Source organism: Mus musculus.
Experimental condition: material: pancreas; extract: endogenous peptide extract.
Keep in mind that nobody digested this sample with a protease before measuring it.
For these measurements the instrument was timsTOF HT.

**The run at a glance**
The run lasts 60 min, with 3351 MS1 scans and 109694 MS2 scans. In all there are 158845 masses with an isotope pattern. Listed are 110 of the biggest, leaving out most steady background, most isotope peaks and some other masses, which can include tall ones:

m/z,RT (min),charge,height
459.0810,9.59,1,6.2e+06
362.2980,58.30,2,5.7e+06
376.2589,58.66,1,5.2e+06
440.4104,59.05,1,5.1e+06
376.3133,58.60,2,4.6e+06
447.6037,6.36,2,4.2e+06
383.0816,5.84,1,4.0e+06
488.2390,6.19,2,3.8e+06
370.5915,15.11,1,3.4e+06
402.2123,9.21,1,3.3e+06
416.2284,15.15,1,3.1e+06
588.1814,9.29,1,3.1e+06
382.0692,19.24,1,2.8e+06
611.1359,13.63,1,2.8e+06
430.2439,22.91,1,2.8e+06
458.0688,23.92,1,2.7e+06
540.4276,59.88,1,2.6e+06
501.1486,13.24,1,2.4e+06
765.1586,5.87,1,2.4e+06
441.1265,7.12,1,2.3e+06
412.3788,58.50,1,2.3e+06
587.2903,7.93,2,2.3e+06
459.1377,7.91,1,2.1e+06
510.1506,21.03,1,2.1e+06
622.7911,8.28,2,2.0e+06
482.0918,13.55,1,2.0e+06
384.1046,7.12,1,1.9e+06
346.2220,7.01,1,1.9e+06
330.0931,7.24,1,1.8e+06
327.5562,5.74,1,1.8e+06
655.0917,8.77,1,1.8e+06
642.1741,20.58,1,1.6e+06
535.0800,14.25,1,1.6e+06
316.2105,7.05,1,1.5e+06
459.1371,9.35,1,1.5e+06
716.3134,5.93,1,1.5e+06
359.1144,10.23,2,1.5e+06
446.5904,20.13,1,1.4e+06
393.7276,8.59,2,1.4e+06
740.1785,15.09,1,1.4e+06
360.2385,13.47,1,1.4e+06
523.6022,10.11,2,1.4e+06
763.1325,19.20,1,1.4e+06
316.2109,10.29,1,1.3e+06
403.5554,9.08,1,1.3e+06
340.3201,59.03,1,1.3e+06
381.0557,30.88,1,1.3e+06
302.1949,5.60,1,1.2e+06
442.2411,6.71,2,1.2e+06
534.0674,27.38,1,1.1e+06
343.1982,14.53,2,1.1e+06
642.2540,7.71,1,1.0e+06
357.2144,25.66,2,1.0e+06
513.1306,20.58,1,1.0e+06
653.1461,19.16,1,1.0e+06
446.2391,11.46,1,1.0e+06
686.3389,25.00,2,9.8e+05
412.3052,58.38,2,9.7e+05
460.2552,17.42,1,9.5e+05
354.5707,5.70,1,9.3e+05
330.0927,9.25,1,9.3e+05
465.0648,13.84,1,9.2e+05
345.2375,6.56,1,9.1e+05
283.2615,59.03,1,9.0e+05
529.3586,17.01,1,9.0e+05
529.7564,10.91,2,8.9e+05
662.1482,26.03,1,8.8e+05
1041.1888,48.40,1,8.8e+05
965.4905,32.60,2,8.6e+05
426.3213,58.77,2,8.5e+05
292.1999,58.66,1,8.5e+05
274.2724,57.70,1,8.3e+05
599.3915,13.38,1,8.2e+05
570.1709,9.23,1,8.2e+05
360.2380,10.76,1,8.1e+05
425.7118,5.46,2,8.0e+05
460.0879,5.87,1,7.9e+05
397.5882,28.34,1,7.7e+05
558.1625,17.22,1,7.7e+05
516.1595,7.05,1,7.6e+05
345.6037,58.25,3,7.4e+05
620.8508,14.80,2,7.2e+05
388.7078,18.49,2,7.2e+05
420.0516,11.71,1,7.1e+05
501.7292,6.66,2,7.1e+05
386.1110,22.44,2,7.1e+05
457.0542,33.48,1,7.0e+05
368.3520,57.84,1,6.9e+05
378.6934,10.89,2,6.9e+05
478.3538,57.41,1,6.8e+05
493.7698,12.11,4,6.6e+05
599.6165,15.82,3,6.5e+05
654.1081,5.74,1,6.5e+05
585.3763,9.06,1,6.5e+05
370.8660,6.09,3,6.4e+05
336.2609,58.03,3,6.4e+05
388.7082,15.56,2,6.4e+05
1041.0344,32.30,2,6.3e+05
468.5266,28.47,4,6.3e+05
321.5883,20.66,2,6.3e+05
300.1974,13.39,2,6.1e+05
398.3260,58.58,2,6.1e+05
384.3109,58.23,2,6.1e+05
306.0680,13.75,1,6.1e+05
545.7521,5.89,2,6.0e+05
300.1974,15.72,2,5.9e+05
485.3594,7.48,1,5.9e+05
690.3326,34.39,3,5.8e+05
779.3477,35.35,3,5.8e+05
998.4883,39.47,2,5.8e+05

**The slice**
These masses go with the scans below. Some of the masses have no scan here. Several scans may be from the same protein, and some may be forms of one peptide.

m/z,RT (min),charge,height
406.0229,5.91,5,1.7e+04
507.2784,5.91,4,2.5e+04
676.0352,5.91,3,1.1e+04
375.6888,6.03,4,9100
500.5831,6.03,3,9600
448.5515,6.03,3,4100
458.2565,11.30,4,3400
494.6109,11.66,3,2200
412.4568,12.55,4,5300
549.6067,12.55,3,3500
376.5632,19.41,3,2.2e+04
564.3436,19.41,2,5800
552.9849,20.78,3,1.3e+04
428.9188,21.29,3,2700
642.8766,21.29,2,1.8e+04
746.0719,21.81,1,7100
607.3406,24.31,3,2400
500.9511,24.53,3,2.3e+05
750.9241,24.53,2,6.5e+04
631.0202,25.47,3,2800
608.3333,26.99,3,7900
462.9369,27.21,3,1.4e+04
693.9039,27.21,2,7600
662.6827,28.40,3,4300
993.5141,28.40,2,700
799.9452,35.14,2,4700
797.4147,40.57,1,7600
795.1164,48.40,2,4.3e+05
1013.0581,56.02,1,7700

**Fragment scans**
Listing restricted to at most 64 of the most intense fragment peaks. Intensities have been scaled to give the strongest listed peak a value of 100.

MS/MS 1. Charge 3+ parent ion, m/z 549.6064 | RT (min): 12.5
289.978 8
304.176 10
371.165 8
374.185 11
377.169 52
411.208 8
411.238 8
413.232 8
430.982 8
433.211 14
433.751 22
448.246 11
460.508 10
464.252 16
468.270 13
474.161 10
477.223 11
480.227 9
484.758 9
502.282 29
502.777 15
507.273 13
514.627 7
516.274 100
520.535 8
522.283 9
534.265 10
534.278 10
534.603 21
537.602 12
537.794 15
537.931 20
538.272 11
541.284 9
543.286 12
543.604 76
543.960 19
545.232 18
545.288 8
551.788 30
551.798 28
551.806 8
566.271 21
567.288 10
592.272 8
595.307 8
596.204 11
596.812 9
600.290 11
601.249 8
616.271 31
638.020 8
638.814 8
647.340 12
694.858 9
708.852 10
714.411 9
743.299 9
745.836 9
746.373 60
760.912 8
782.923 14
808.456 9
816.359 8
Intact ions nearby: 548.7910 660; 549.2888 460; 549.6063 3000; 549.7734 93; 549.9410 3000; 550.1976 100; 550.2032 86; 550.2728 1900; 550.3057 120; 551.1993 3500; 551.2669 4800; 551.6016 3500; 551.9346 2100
Leading candidate: FRFDKLSHASSSAGH, 99%
From: Rap1 GTPase-activating protein 2 (Rap1gap2, Q5SVL6)
Peak identities: 371.165 -> y4 | 545.232 -> y6 | 616.271 -> y7 | 377.169 -> y8^2 | 477.223 -> y10^2 | 304.176 -> b2 | 566.271 -> b4 | 516.274 -> b8^2 | 551.798 -> b9^2 | 595.307 -> b10^2 | 638.814 -> b11^2 | 746.373 -> b14^2 | 507.273 -> b8-H2O^2 | 543.286 -> b9-NH3^2 | 708.852 -> b13-H2O^2 | 543.604 -> prec-H2O^3

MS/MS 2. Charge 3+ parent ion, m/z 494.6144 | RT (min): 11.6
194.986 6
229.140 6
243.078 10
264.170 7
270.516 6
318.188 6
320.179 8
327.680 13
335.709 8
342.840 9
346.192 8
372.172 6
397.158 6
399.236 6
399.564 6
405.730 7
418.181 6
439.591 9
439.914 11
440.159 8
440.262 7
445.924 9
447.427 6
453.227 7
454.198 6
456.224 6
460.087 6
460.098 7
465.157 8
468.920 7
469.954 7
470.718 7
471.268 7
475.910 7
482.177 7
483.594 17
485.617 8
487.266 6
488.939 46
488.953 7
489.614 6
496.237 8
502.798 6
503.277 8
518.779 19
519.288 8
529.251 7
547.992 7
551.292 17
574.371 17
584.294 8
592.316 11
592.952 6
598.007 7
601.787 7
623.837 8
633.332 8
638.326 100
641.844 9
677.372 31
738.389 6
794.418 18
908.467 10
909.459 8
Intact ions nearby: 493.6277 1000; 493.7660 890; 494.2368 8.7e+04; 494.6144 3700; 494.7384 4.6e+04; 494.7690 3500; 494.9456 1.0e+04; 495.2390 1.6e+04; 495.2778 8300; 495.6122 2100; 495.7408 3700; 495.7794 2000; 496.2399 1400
Leading candidate: KAVFKNGVSQRTF, 99%
From: Carboxypeptidase Q (Cpq, Q9WVJ3)
Peak identities: 551.292 -> y4 | 638.326 -> y5 | 794.418 -> y7 | 908.467 -> y8 | 518.779 -> y9^2 | 592.316 -> y10^2 | 641.844 -> y11^2 | 677.372 -> y12^2 | 574.371 -> b5 | 633.332 -> y11-NH3^2 | 335.709 -> b6-H2O^2 | 488.939 -> prec-NH3^3 | 399.236 -> int. KNGV | 471.268 -> int. VSQR

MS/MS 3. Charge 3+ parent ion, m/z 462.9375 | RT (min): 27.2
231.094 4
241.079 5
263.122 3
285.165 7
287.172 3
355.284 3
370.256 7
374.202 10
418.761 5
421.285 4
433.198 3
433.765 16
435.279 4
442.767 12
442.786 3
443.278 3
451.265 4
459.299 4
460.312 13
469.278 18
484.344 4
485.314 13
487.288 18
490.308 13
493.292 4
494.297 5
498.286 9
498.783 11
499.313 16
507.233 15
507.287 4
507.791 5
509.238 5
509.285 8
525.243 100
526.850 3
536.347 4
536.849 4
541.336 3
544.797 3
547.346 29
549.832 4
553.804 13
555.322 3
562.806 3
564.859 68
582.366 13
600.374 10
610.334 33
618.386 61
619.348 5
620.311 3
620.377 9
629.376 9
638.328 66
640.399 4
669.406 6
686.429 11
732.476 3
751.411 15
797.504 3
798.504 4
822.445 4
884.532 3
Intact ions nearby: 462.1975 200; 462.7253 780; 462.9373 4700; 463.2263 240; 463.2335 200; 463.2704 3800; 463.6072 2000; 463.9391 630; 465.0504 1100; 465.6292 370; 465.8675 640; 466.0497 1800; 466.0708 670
Leading candidate: EEGARLLASKSLL, 99%
From: Translocon-associated protein subunit beta (Ssr2, Q9CPW5)
Peak identities: 460.312 -> y4 | 547.346 -> y5 | 618.386 -> y6 | 536.347 -> y10^2 | 564.859 -> y11^2 | 629.376 -> y12^2 | 600.374 -> y6-H2O | 620.377 -> y12-H2O^2 | 241.079 -> b2-H2O | 525.243 -> b5-H2O | 263.122 -> b5-H2O^2 | 638.328 -> b6-H2O | 751.411 -> b7-H2O | 822.445 -> b8-H2O | 562.806 -> b11-H2O^2 | 619.348 -> b12-H2O^2 | 231.094 -> a2 | 285.165 -> int. GAR | 287.172 -> int. ASK | 374.202 -> int. ASKS | 536.849 -> y10^2 iso1

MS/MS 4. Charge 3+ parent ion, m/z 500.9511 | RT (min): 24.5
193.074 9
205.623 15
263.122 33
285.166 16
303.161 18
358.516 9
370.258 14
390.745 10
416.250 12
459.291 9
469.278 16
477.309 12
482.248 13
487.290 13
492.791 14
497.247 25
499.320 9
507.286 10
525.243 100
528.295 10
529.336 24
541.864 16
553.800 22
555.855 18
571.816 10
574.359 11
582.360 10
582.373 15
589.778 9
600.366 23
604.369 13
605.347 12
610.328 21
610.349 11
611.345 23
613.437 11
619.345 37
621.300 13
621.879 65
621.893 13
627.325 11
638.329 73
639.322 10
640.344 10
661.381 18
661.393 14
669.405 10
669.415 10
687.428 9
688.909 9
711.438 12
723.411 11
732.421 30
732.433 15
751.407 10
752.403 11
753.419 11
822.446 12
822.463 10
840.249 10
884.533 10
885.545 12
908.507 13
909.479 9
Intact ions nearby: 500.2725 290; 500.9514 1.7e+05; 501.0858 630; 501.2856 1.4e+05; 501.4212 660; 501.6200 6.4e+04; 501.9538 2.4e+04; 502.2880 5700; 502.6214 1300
Against scan 3, this peptide measures about 114.04 Da heavier. Moved by the same mass, divided by the ion's charge: that scan's y4 to 574.359 (y5 here), y5 to 661.393 (y6 here), y6 to 732.421 (y7 here), y11^2 to 621.879 (y12^2 here).
Leading candidate: EEGARLLASKSLLN, 90%
From: Translocon-associated protein subunit beta (Ssr2, Q9CPW5)
Peak identities: 574.359 -> y5 | 661.393 -> y6 | 732.421 -> y7 | 621.879 -> y12^2 | 528.295 -> b10^2 | 571.816 -> b11^2 | 525.243 -> b5-H2O | 263.122 -> b5-H2O^2 | 638.329 -> b6-H2O | 639.322 -> b6-NH3 | 751.407 -> b7-H2O | 752.403 -> b7-NH3 | 822.446 -> b8-H2O | 909.479 -> b9-H2O | 619.345 -> b12-H2O^2 | 285.166 -> int. GAR | 416.250 -> int. SKSL

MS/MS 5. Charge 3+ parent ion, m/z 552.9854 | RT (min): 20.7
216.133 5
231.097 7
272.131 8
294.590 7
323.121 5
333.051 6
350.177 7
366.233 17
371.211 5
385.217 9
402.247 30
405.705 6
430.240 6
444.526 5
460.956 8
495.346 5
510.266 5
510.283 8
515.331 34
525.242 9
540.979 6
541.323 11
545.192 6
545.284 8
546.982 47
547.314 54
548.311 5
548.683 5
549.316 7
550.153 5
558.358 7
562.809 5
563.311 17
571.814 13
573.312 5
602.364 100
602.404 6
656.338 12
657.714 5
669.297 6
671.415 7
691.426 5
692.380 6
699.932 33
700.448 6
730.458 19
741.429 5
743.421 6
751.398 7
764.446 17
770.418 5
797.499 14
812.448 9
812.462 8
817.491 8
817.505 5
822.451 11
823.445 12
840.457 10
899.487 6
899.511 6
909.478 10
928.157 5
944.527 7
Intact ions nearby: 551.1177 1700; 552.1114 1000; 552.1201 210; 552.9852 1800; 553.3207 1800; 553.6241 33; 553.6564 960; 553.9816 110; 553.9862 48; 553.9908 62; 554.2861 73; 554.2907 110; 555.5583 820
Relative to scan 4, the neutral mass is about 156.10 Da heavier. Recurring here: that scan's b11^2. Moved by the same mass, divided by the ion's charge: scan 4's y5 to 730.458 (y6 here), y6 to 817.491 (y7 here), y12^2 to 699.932 (y13^2 here).
Leading candidate: EEGARLLASKSLLNR, 99%
From: Translocon-associated protein subunit beta (Ssr2, Q9CPW5)
Peak identities: 402.247 -> y3 | 515.331 -> y4 | 602.364 -> y5 | 730.458 -> y6 | 817.491 -> y7 | 671.415 -> y12^2 | 699.932 -> y13^2 | 764.446 -> y14^2 | 272.131 -> b5^2 | 656.338 -> b6 | 385.217 -> b7^2 | 840.457 -> b8 | 571.814 -> b11^2 | 525.242 -> b5-H2O | 822.451 -> b8-H2O | 909.478 -> b9-H2O | 562.809 -> b11-H2O^2 | 231.097 -> a2 | 812.462 -> a8 | 546.982 -> prec-H2O^3 | 547.314 -> prec-NH3^3 | 216.133 -> int. SK

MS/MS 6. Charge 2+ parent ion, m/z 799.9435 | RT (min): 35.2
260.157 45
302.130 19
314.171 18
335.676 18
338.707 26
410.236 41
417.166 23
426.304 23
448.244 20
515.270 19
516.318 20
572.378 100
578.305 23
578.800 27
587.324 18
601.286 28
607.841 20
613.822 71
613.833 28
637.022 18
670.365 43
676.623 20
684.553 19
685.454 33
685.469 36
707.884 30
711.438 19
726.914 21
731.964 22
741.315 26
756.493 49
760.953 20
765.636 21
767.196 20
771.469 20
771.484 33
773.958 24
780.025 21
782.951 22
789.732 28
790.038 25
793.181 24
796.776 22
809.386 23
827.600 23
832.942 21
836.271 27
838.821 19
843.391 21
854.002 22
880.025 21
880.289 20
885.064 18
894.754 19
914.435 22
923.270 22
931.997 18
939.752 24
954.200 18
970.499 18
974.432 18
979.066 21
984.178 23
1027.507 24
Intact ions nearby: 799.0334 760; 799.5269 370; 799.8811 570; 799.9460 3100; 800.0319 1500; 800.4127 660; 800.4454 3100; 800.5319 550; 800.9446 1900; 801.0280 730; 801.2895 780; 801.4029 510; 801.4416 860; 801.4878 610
Leading candidate: ALEATDNQAIKALLQ, 99%
From: Myotrophin (Mtpn, P62774)
Peak identities: 260.157 -> y2 | 572.378 -> y5 | 685.454 -> y6 | 756.493 -> y7 | 607.841 -> y11^2 | 707.884 -> y13^2 | 314.171 -> b3 | 601.286 -> b6 | 843.391 -> b8 | 914.435 -> b9 | 1027.507 -> b10 | 578.305 -> b11^2 | 613.822 -> b12^2 | 670.365 -> b13^2 | 726.914 -> b14^2

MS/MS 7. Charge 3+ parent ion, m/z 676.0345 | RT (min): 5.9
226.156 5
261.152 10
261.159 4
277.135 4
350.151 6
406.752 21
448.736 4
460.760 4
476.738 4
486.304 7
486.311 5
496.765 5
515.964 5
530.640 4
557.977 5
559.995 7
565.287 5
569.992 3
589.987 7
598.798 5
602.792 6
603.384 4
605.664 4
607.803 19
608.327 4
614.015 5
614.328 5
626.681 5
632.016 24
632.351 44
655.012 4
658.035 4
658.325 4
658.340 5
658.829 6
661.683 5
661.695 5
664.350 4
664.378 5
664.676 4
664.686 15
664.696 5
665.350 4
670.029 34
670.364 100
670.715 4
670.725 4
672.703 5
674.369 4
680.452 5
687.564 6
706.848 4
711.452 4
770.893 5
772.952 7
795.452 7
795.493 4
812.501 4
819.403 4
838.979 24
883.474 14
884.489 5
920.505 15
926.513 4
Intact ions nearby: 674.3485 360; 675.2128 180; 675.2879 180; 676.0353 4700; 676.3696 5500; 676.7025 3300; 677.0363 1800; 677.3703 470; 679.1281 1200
Leading candidate: WYSSKRKYDTPKPKKN, 99%
From: Translocon-associated protein subunit beta (Ssr2, Q9CPW5)
Peak identities: 261.159 -> y2 | 486.304 -> y4 | 711.452 -> y6 | 812.501 -> y7 | 406.752 -> y7^2 | 795.452 -> y13^2 | 530.640 -> y13^3 | 838.979 -> y14^2 | 920.505 -> y15^2 | 350.151 -> b2 | 607.803 -> b9^2 | 658.325 -> b10^2 | 706.848 -> b11^2 | 770.893 -> b12^2 | 883.474 -> b14^2 | 598.798 -> b9-H2O^2 | 670.029 -> prec-H2O^3 | 670.364 -> prec-NH3^3 | 226.156 -> int. PK | 658.829 -> b10^2 iso1

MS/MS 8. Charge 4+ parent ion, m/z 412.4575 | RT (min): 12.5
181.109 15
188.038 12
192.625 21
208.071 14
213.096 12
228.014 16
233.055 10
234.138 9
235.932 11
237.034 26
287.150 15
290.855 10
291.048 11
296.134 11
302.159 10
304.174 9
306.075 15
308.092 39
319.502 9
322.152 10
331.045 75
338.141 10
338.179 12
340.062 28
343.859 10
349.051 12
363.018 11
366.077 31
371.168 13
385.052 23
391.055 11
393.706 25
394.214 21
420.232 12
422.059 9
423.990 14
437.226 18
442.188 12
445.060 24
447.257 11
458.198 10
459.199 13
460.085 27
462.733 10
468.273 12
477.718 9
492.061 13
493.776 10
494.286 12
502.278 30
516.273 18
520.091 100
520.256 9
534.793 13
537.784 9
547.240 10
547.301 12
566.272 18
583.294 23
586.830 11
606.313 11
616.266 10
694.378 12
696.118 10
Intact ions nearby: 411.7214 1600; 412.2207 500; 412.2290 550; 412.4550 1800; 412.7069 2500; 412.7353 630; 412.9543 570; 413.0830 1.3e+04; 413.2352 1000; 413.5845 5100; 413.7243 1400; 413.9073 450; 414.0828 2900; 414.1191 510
Same neutral mass as scan 1, in a different charge state and at about the same time. The peaks in common include that scan's b2, b4, b8^2, y4 and y7.
Leading candidate: FRFDKLSHASSSAGH, 90%
From: Rap1 GTPase-activating protein 2 (Rap1gap2, Q5SVL6)
Peak identities: 213.096 -> y2 | 371.168 -> y4 | 458.198 -> y5 | 616.266 -> y7 | 304.174 -> b2 | 566.272 -> b4 | 694.378 -> b5 | 516.273 -> b8^2 | 287.150 -> b2-NH3

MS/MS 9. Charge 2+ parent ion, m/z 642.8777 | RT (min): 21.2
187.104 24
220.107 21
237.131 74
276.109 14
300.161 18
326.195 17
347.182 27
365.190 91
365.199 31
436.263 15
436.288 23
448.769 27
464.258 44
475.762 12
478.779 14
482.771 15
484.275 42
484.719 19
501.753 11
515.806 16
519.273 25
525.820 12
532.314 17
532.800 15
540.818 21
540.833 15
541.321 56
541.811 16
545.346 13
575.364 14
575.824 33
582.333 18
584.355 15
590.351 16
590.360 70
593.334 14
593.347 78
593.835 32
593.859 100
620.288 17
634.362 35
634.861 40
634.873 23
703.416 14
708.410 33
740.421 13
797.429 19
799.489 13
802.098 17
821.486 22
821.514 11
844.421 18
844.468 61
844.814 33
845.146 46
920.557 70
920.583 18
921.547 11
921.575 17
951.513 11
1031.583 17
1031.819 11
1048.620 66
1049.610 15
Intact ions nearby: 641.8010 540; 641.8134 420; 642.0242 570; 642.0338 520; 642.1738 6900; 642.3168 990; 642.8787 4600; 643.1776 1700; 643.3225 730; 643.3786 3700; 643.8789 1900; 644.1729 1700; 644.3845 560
Leading candidate: VHQVLYRALVS, 99%
From: Thiosulfate sulfurtransferase (Tst, P52196)
Peak identities: 545.346 -> y5 | 708.410 -> y6 | 821.486 -> y7 | 920.557 -> y8 | 1048.620 -> y9 | 593.347 -> y10^2 | 237.131 -> b2 | 365.190 -> b3 | 464.258 -> b4 | 740.421 -> b6 | 484.275 -> b8^2 | 540.818 -> b9^2 | 590.351 -> b10^2 | 1031.583 -> y9-NH3 | 515.806 -> y9-H2O^2 | 347.182 -> b3-H2O | 475.762 -> b8-NH3^2 | 532.314 -> b9-NH3^2 | 436.263 -> a4 | 634.362 -> prec-NH3^2 | 634.861 -> prec-NH3^2 iso1

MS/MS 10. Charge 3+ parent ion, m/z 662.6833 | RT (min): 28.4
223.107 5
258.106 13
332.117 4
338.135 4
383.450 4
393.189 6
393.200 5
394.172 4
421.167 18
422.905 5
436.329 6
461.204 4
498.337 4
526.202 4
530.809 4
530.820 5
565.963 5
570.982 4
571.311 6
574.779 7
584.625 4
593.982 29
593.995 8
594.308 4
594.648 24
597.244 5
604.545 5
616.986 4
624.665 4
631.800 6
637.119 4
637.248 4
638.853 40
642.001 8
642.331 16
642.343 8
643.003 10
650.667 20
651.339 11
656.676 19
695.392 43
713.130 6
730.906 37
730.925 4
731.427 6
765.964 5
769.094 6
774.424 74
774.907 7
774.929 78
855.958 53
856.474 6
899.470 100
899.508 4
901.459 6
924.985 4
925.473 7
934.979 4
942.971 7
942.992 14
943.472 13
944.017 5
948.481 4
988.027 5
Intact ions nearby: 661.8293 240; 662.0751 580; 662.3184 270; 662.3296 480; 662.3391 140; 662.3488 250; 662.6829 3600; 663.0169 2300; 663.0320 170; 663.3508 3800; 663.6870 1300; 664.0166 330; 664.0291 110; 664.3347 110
Leading candidate: TSSYSALSEPSRVRALVY, 90%
From: Enoyl-[acyl-carrier-protein] reductase, mitochondrial (Mecr, Q9DCS3)
Peak identities: 530.820 -> y9^2 | 638.853 -> y11^2 | 695.392 -> y12^2 | 730.906 -> y13^2 | 774.424 -> y14^2 | 855.958 -> y15^2 | 899.470 -> y16^2 | 942.992 -> y17^2 | 526.202 -> b5 | 597.244 -> b6 | 258.106 -> b3-H2O | 421.167 -> b4-H2O | 656.676 -> prec-H2O^3 | 338.135 -> int. SSY | 774.929 -> y14^2 iso1

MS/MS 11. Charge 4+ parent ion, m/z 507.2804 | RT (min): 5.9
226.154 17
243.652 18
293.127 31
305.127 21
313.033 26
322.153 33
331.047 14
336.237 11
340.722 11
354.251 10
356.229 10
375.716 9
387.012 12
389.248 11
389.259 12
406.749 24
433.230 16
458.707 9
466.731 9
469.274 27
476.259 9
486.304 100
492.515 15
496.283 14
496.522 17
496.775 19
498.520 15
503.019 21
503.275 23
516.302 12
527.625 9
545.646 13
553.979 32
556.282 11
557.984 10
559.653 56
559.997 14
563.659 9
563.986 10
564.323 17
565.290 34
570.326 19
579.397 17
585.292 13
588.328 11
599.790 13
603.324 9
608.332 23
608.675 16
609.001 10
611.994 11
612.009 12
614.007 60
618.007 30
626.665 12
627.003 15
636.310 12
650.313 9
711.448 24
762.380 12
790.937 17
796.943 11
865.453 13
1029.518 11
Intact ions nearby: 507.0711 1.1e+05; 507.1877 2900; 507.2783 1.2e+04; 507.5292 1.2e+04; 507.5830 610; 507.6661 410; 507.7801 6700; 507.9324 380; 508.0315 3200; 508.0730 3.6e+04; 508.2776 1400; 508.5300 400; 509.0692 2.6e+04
Same neutral mass as scan 7, at another charge and at about the same time. Recurring here: that scan's y4, y6 and y7^2.
Leading candidate: WYSSKRKYDTPKPKKN, 90%
From: Translocon-associated protein subunit beta (Ssr2, Q9CPW5)
Peak identities: 389.248 -> y3 | 486.304 -> y4 | 243.652 -> y4^2 | 711.448 -> y6 | 356.229 -> y6^2 | 406.749 -> y7^2 | 559.653 -> y14^3 | 614.007 -> y15^3 | 469.274 -> y4-NH3 | 762.380 -> b12-NH3^2 | 322.153 -> a2 | 503.019 -> prec-NH3^4 | 354.251 -> int. KPK | 579.397 -> int. PKPKK | 503.275 -> prec-NH3^4 iso1

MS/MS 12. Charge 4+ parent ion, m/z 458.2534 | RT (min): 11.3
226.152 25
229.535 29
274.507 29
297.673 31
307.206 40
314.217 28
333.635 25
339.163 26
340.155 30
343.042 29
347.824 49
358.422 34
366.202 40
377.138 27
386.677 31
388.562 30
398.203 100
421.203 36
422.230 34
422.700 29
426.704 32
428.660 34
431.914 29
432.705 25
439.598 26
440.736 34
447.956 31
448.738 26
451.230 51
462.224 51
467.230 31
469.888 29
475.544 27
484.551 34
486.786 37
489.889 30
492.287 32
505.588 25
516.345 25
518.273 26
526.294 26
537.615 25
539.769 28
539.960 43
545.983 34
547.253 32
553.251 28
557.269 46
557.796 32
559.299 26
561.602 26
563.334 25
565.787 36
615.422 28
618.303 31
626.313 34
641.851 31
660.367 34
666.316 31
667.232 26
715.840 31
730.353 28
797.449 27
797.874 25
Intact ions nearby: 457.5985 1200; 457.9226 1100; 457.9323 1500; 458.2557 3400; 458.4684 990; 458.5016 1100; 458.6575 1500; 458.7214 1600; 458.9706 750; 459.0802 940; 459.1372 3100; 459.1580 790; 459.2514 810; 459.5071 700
Leading candidate: SASLVTIKESPGTLQEIG, 55% / none of these, 45%
From: Protein NYNRIN (Nynrin, Q5DTZ0), if the peptide is right
Peak identities: 660.367 -> y6 | 559.299 -> b6

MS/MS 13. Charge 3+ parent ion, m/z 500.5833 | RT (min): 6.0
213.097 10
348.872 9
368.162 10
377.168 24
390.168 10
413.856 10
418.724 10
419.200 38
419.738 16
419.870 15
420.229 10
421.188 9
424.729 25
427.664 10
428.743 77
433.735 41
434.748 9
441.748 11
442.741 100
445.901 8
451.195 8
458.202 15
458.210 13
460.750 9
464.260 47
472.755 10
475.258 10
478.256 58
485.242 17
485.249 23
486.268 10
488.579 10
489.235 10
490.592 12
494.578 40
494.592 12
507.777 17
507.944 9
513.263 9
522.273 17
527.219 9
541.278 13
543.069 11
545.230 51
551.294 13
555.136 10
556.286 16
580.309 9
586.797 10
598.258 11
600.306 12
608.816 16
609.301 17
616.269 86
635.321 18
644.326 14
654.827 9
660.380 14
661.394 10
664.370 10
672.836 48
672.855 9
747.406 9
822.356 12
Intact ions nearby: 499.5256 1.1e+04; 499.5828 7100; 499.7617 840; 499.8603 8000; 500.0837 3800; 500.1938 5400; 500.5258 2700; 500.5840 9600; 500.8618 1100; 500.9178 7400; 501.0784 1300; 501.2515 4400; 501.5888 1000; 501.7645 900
Compared with scan 1, the neutral mass is about 147.07 Da lighter. Shared peaks include that scan's y6, y7 and y8^2. Shifted by that mass, divided by the ion's charge: that scan's b4 to 419.200 (b3 here), b8^2 to 442.741 (b7^2 here), b9^2 to 478.256 (b8^2 here), b14^2 to 672.836 (b13^2 here).
Leading candidate: RFDKLSHASSSAGH, 99%
From: Rap1 GTPase-activating protein 2 (Rap1gap2, Q5SVL6)
Peak identities: 213.097 -> y2 | 458.202 -> y5 | 545.230 -> y6 | 616.269 -> y7 | 377.168 -> y8^2 | 541.278 -> y11^2 | 419.200 -> b3 | 660.380 -> b5 | 747.406 -> b6 | 442.741 -> b7^2 | 478.256 -> b8^2 | 608.816 -> b11^2 | 644.326 -> b12^2 | 672.836 -> b13^2 | 527.219 -> y6-H2O | 598.258 -> y7-H2O | 368.162 -> y8-H2O^2 | 822.356 -> y9-H2O | 433.735 -> b7-H2O^2 | 513.263 -> b9-NH3^2 | 556.286 -> b10-H2O^2 | 635.321 -> b12-H2O^2 | 494.578 -> prec-H2O^3

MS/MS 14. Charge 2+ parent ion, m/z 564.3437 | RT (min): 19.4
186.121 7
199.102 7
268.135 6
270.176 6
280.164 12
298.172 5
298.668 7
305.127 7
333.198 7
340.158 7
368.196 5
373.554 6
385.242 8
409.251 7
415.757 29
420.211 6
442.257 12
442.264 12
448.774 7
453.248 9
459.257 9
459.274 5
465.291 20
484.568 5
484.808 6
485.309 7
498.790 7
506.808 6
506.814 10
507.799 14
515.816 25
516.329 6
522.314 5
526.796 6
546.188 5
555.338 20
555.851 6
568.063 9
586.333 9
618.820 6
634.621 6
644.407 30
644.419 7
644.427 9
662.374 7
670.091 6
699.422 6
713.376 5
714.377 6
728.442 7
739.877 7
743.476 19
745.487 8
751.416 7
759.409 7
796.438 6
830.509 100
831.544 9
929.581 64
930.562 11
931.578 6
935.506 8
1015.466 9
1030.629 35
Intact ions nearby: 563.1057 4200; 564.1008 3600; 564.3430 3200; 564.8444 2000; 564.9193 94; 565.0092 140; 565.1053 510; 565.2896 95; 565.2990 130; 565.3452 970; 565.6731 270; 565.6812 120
Leading candidate: PTVSVKRDLL, 99%
From: Phenylalanine--tRNA ligase beta subunit (Farsb, Q9WUA2)
Peak identities: 644.407 -> y5 | 743.476 -> y6 | 830.509 -> y7 | 415.757 -> y7^2 | 929.581 -> y8 | 465.291 -> y8^2 | 1030.629 -> y9 | 515.816 -> y9^2 | 298.172 -> b3 | 442.257 -> b8^2 | 498.790 -> b9^2 | 506.814 -> y9-H2O^2 | 280.164 -> b3-H2O | 270.176 -> a3 | 555.338 -> prec-H2O^2

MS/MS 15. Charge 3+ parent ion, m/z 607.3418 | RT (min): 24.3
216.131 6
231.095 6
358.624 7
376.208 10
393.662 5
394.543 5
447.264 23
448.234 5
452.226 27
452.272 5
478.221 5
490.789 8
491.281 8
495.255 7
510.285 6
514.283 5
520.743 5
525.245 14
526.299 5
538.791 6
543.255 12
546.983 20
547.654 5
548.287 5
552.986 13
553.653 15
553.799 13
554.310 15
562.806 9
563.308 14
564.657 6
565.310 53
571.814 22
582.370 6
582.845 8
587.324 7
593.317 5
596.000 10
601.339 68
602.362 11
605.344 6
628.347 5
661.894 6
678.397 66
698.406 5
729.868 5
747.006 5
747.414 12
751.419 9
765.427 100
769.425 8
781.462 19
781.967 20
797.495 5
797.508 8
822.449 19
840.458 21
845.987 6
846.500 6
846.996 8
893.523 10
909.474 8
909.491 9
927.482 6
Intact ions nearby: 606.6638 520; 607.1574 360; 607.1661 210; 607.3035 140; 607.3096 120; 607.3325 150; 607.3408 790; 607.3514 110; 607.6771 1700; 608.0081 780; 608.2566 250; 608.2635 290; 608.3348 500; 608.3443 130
Compared with scan 5, the neutral mass is about 163.07 Da heavier. Shared peaks include scan 5's b8 and b11^2. Moved by the same mass, divided by the ion's charge: scan 5's y3 to 565.310 (y4 here), y4 to 678.397 (y5 here), y5 to 765.427 (y6 here), y6 to 893.523 (y7 here), y13^2 to 781.462 (y14^2 here).
Leading candidate: EEGARLLASKSLLNRY, 99%
From: Translocon-associated protein subunit beta (Ssr2, Q9CPW5)
Peak identities: 452.226 -> y3 | 565.310 -> y4 | 678.397 -> y5 | 765.427 -> y6 | 893.523 -> y7 | 447.264 -> y7^2 | 490.789 -> y8^2 | 526.299 -> y9^2 | 582.845 -> y10^2 | 781.462 -> y14^2 | 845.987 -> y15^2 | 543.255 -> b5 | 769.425 -> b7 | 840.458 -> b8 | 927.482 -> b9 | 571.814 -> b11^2 | 628.347 -> b12^2 | 548.287 -> y4-NH3 | 747.414 -> y6-H2O | 525.245 -> b5-H2O | 751.419 -> b7-H2O | 376.208 -> b7-H2O^2 | 822.449 -> b8-H2O | 909.474 -> b9-H2O | 562.806 -> b11-H2O^2 | 563.308 -> b11-NH3^2 | 231.095 -> a2 | 601.339 -> prec-H2O^3 | 781.967 -> y14^2 iso1

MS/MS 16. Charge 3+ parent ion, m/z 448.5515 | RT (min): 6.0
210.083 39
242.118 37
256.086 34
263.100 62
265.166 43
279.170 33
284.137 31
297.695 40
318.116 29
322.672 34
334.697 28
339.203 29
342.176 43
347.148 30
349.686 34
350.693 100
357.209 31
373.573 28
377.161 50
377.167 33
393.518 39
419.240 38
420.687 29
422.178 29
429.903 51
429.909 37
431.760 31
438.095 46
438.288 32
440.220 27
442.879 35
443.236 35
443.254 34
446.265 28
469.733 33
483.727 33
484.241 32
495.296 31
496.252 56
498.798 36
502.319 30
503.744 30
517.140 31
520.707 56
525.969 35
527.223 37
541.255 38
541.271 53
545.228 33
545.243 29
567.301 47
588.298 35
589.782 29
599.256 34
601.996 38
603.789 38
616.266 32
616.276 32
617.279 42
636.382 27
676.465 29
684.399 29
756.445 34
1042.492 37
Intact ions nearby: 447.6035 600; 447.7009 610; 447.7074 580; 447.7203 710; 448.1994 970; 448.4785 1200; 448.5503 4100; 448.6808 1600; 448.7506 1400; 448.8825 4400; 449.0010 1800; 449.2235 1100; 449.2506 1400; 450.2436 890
Against scan 13, this peptide measures about 156.10 Da lighter. The peaks in common include that scan's y6, y7, y8^2 and y11^2. Shifted by that mass: scan 13's b3 to 263.100 (b2 here).
Leading candidate: FDKLSHASSSAGH, 99%
From: Rap1 GTPase-activating protein 2 (Rap1gap2, Q5SVL6)
Peak identities: 284.137 -> y3 | 545.228 -> y6 | 616.266 -> y7 | 377.167 -> y8^2 | 420.687 -> y9^2 | 541.271 -> y11^2 | 263.100 -> b2 | 527.223 -> y6-H2O | 589.782 -> y12-H2O^2 | 1042.492 -> b10-H2O | 442.879 -> prec-NH3^3

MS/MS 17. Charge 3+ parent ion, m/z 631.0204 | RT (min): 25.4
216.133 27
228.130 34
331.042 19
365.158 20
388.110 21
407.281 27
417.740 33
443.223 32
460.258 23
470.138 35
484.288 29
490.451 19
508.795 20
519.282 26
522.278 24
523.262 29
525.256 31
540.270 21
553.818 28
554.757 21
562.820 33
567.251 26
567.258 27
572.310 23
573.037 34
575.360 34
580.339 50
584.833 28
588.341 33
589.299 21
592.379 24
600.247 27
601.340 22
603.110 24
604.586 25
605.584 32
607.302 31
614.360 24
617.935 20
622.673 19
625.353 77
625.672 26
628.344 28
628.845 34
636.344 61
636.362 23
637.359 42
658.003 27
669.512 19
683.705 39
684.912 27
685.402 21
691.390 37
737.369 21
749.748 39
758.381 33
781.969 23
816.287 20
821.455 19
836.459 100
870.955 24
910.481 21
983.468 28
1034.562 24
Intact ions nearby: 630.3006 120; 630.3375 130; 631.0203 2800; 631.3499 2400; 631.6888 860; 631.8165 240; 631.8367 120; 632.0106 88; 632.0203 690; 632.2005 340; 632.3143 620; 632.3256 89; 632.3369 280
Relative to scan 15, this peptide measures about 71.04 Da heavier. Shared peaks include scan 15's b12^2. Moved by the same mass: scan 15's y3 to 523.262 (y4 here), y4 to 636.344 (y5 here), y6 to 836.459 (y7 here).
Leading candidate: EEGARLLASKSLLNRYA, 60% / none of these, 40%
From: Translocon-associated protein subunit beta (Ssr2, Q9CPW5), if the peptide is right
Peak identities: 523.262 -> y4 | 636.344 -> y5 | 836.459 -> y7 | 628.344 -> b12^2 | 1034.562 -> y9-NH3 | 519.282 -> b10-H2O^2 | 625.353 -> prec-NH3^3 | 628.845 -> b12^2 iso1

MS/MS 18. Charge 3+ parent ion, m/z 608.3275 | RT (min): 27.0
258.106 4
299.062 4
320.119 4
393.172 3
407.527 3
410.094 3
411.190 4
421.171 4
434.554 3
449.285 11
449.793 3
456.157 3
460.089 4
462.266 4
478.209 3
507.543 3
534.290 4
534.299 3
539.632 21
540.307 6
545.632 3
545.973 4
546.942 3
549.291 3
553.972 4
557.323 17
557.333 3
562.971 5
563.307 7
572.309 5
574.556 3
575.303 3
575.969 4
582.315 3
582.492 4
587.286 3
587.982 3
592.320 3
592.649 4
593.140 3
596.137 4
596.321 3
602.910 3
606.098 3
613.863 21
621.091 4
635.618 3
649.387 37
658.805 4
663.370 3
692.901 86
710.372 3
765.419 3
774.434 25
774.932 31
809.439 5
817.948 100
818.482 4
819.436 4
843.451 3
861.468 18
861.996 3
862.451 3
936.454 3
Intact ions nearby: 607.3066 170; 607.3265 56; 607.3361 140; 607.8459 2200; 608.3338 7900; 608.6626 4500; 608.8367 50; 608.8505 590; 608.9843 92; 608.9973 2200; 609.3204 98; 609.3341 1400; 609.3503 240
Against scan 10, the neutral mass is about 163.07 Da lighter. Shifted by that mass, divided by the ion's charge: that scan's y9^2 to 449.285 (y8^2 here), y11^2 to 557.323 (y10^2 here), y12^2 to 613.863 (y11^2 here), y13^2 to 649.387 (y12^2 here), y14^2 to 692.901 (y13^2 here).
Leading candidate: TSSYSALSEPSRVRALV, 99%
From: Enoyl-[acyl-carrier-protein] reductase, mitochondrial (Mecr, Q9DCS3)
Peak identities: 449.285 -> y8^2 | 557.323 -> y10^2 | 613.863 -> y11^2 | 649.387 -> y12^2 | 692.901 -> y13^2 | 774.434 -> y14^2 | 817.948 -> y15^2 | 545.632 -> y15^3 | 861.468 -> y16^2 | 765.419 -> y14-H2O^2 | 809.439 -> y15-NH3^2 | 258.106 -> b3-H2O | 421.171 -> b4-H2O | 774.932 -> y14^2 iso1

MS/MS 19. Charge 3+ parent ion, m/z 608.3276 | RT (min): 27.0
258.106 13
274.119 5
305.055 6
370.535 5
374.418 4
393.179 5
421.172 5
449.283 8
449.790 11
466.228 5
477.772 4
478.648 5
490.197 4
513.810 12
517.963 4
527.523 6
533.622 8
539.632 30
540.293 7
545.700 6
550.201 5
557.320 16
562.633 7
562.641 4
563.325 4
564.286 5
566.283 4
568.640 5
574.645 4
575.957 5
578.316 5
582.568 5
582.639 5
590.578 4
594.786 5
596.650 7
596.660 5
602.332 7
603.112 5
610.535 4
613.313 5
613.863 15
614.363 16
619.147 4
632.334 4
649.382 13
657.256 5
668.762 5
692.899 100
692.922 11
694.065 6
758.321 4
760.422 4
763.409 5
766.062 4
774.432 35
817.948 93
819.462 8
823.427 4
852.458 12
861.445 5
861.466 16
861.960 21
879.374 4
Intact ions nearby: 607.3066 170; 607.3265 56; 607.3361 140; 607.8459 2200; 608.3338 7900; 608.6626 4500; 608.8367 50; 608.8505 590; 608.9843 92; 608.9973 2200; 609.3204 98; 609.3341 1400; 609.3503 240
Same precursor as scan 18 and at about the same time. Shared peaks include scan 18's y8^2, y10^2, y11^2, y12^2, y13^2, y14^2, y15^2 and y16^2.
Leading candidate: TSSYSALSEPSRVRALV, 99%
From: Enoyl-[acyl-carrier-protein] reductase, mitochondrial (Mecr, Q9DCS3)
Peak identities: 449.283 -> y8^2 | 513.810 -> y9^2 | 557.320 -> y10^2 | 613.863 -> y11^2 | 649.382 -> y12^2 | 692.899 -> y13^2 | 774.432 -> y14^2 | 817.948 -> y15^2 | 861.466 -> y16^2 | 574.645 -> y16^3 | 852.458 -> y16-H2O^2 | 258.106 -> b3-H2O | 421.172 -> b4-H2O | 602.332 -> prec-H2O^3 | 614.363 -> y11^2 iso1 | 861.960 -> y16^2 iso1

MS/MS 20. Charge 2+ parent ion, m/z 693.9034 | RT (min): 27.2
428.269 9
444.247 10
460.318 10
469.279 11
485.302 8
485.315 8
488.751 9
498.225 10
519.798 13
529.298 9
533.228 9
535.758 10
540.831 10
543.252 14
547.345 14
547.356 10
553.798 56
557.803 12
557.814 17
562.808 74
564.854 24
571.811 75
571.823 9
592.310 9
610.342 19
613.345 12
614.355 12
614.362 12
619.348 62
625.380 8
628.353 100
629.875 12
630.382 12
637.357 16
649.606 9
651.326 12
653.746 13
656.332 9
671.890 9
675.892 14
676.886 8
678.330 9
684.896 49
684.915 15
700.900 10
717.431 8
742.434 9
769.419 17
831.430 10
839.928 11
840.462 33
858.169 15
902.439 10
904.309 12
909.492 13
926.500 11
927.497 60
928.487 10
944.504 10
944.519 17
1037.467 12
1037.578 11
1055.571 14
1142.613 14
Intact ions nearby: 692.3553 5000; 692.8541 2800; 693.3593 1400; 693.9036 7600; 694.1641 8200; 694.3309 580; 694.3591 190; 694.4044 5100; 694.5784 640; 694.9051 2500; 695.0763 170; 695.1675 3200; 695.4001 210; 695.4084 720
The same neutral mass as scan 3, in a different charge state and at about the same time. The peaks in common include scan 3's y4, y5 and y11^2.
Leading candidate: EEGARLLASKSLL, 99%
From: Translocon-associated protein subunit beta (Ssr2, Q9CPW5)
Peak identities: 460.318 -> y4 | 547.345 -> y5 | 564.854 -> y11^2 | 543.252 -> b5 | 656.332 -> b6 | 769.419 -> b7 | 840.462 -> b8 | 927.497 -> b9 | 1055.571 -> b10 | 1142.613 -> b11 | 571.811 -> b11^2 | 628.353 -> b12^2 | 909.492 -> b9-H2O | 1037.578 -> b10-H2O | 562.808 -> b11-H2O^2 | 619.348 -> b12-H2O^2 | 684.896 -> prec-H2O^2

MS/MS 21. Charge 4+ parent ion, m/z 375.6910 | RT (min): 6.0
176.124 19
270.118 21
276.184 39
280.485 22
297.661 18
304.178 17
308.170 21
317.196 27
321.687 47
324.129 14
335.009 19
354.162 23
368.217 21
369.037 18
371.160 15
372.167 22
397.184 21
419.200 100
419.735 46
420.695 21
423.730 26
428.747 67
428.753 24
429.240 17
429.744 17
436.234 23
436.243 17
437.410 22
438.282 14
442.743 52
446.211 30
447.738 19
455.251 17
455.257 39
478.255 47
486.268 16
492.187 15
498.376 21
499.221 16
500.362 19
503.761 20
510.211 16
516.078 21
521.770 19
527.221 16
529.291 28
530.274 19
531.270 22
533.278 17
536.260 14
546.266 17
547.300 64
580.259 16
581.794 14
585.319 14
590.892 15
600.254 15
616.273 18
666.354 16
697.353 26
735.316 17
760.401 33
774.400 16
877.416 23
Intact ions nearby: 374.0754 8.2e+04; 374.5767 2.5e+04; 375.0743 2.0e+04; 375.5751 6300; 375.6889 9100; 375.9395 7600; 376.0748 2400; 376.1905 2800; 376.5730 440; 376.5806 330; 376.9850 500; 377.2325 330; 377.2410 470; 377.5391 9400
Same neutral mass as scan 13, at another charge and at about the same time. The peaks in common include that scan's b3, b7^2, b8^2 and y7.
Leading candidate: RFDKLSHASSSAGH, 90%
From: Rap1 GTPase-activating protein 2 (Rap1gap2, Q5SVL6)
Peak identities: 616.273 -> y7 | 304.178 -> b2 | 419.200 -> b3 | 547.300 -> b4 | 442.743 -> b7^2 | 478.255 -> b8^2 | 521.770 -> b9^2 | 527.221 -> y6-H2O | 735.316 -> y8-H2O | 529.291 -> b4-H2O | 530.274 -> b4-NH3 | 321.687 -> b5-H2O^2 | 276.184 -> a2

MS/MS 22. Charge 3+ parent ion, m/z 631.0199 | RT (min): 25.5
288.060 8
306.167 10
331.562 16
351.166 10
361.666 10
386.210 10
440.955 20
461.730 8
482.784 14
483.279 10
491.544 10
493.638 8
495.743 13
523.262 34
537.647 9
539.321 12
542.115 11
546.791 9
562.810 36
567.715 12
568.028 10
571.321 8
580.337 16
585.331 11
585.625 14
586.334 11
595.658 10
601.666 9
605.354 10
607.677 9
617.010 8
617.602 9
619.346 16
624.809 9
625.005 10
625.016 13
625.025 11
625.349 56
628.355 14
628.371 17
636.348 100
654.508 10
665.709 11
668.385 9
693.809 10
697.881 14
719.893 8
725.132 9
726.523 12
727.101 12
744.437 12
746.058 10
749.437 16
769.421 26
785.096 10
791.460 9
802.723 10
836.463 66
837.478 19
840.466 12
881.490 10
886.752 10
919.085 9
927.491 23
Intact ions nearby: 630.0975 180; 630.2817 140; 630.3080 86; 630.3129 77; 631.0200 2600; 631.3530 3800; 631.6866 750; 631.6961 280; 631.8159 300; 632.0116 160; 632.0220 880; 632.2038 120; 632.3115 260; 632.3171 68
Relative to scan 15, the neutral mass is about 71.03 Da heavier. The peaks in common include scan 15's b7, b8, b9 and b12^2. Shifted by that mass, divided by the ion's charge: scan 15's y3 to 523.262 (y4 here), y4 to 636.348 (y5 here), y5 to 749.437 (y6 here), y6 to 836.463 (y7 here), y7^2 to 482.784 (y8^2 here).
Leading candidate: EEGARLLASKSLLNRYA, 99%
From: Translocon-associated protein subunit beta (Ssr2, Q9CPW5)
Peak identities: 523.262 -> y4 | 636.348 -> y5 | 749.437 -> y6 | 836.463 -> y7 | 482.784 -> y8^2 | 769.421 -> b7 | 840.466 -> b8 | 927.491 -> b9 | 628.355 -> b12^2 | 744.437 -> y13-NH3^2 | 562.810 -> b11-H2O^2 | 619.346 -> b12-H2O^2 | 625.016 -> prec-H2O^3 | 625.349 -> prec-NH3^3

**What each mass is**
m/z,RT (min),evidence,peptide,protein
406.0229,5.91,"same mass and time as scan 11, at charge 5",WYSSKRKYDTPKPKKN,Ssr2
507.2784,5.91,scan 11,WYSSKRKYDTPKPKKN,Ssr2
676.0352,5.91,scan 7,WYSSKRKYDTPKPKKN,Ssr2
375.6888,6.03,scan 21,RFDKLSHASSSAGH,Rap1gap2
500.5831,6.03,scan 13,RFDKLSHASSSAGH,Rap1gap2
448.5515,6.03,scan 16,FDKLSHASSSAGH,Rap1gap2
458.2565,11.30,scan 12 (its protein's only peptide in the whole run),SASLVTIKESPGTLQEIG (uncertain),"Nynrin, if the peptide is right (rests on one peptide)"
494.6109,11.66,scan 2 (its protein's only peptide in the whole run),KAVFKNGVSQRTF,Cpq (rests on one peptide)
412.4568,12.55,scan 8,FRFDKLSHASSSAGH,Rap1gap2
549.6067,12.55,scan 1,FRFDKLSHASSSAGH,Rap1gap2
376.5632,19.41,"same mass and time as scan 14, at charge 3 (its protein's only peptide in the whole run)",PTVSVKRDLL,Farsb (rests on one peptide)
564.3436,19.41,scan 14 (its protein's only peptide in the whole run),PTVSVKRDLL,Farsb (rests on one peptide)
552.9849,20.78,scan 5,EEGARLLASKSLLNR,Ssr2
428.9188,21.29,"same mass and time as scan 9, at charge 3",VHQVLYRALVS,Tst
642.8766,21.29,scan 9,VHQVLYRALVS,Tst
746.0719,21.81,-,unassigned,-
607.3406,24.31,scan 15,EEGARLLASKSLLNRY,Ssr2
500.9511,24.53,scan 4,EEGARLLASKSLLN,Ssr2
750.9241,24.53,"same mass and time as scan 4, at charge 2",EEGARLLASKSLLN,Ssr2
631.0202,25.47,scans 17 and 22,EEGARLLASKSLLNRYA,Ssr2
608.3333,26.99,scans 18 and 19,TSSYSALSEPSRVRALV,Mecr
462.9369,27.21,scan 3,EEGARLLASKSLL,Ssr2
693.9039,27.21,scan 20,EEGARLLASKSLL,Ssr2
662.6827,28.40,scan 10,TSSYSALSEPSRVRALVY,Mecr
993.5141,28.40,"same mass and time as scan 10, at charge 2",TSSYSALSEPSRVRALVY,Mecr
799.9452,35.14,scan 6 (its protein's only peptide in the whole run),ALEATDNQAIKALLQ,Mtpn (rests on one peptide)
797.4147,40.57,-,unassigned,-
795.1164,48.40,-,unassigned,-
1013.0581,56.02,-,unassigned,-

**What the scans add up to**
- Scans 1, 8, 13, 16 and 21: 3 peptides of Rap1 GTPase-activating protein 2 (Rap1gap2, Q5SVL6). These scans cover residues 698-712 of its 712 residues.
- Scans 3, 4, 5, 7, 11, 15, 20 and 22: 6 peptides of Translocon-associated protein subunit beta (Ssr2, Q9CPW5). These scans cover residues 18-34 and 168-183 of its 183 residues. Scan 17 may belong here too.
- Scans 10, 18 and 19: 2 peptides of Enoyl-[acyl-carrier-protein] reductase, mitochondrial (Mecr, Q9DCS3). These scans cover residues 31-48 of its 373 residues.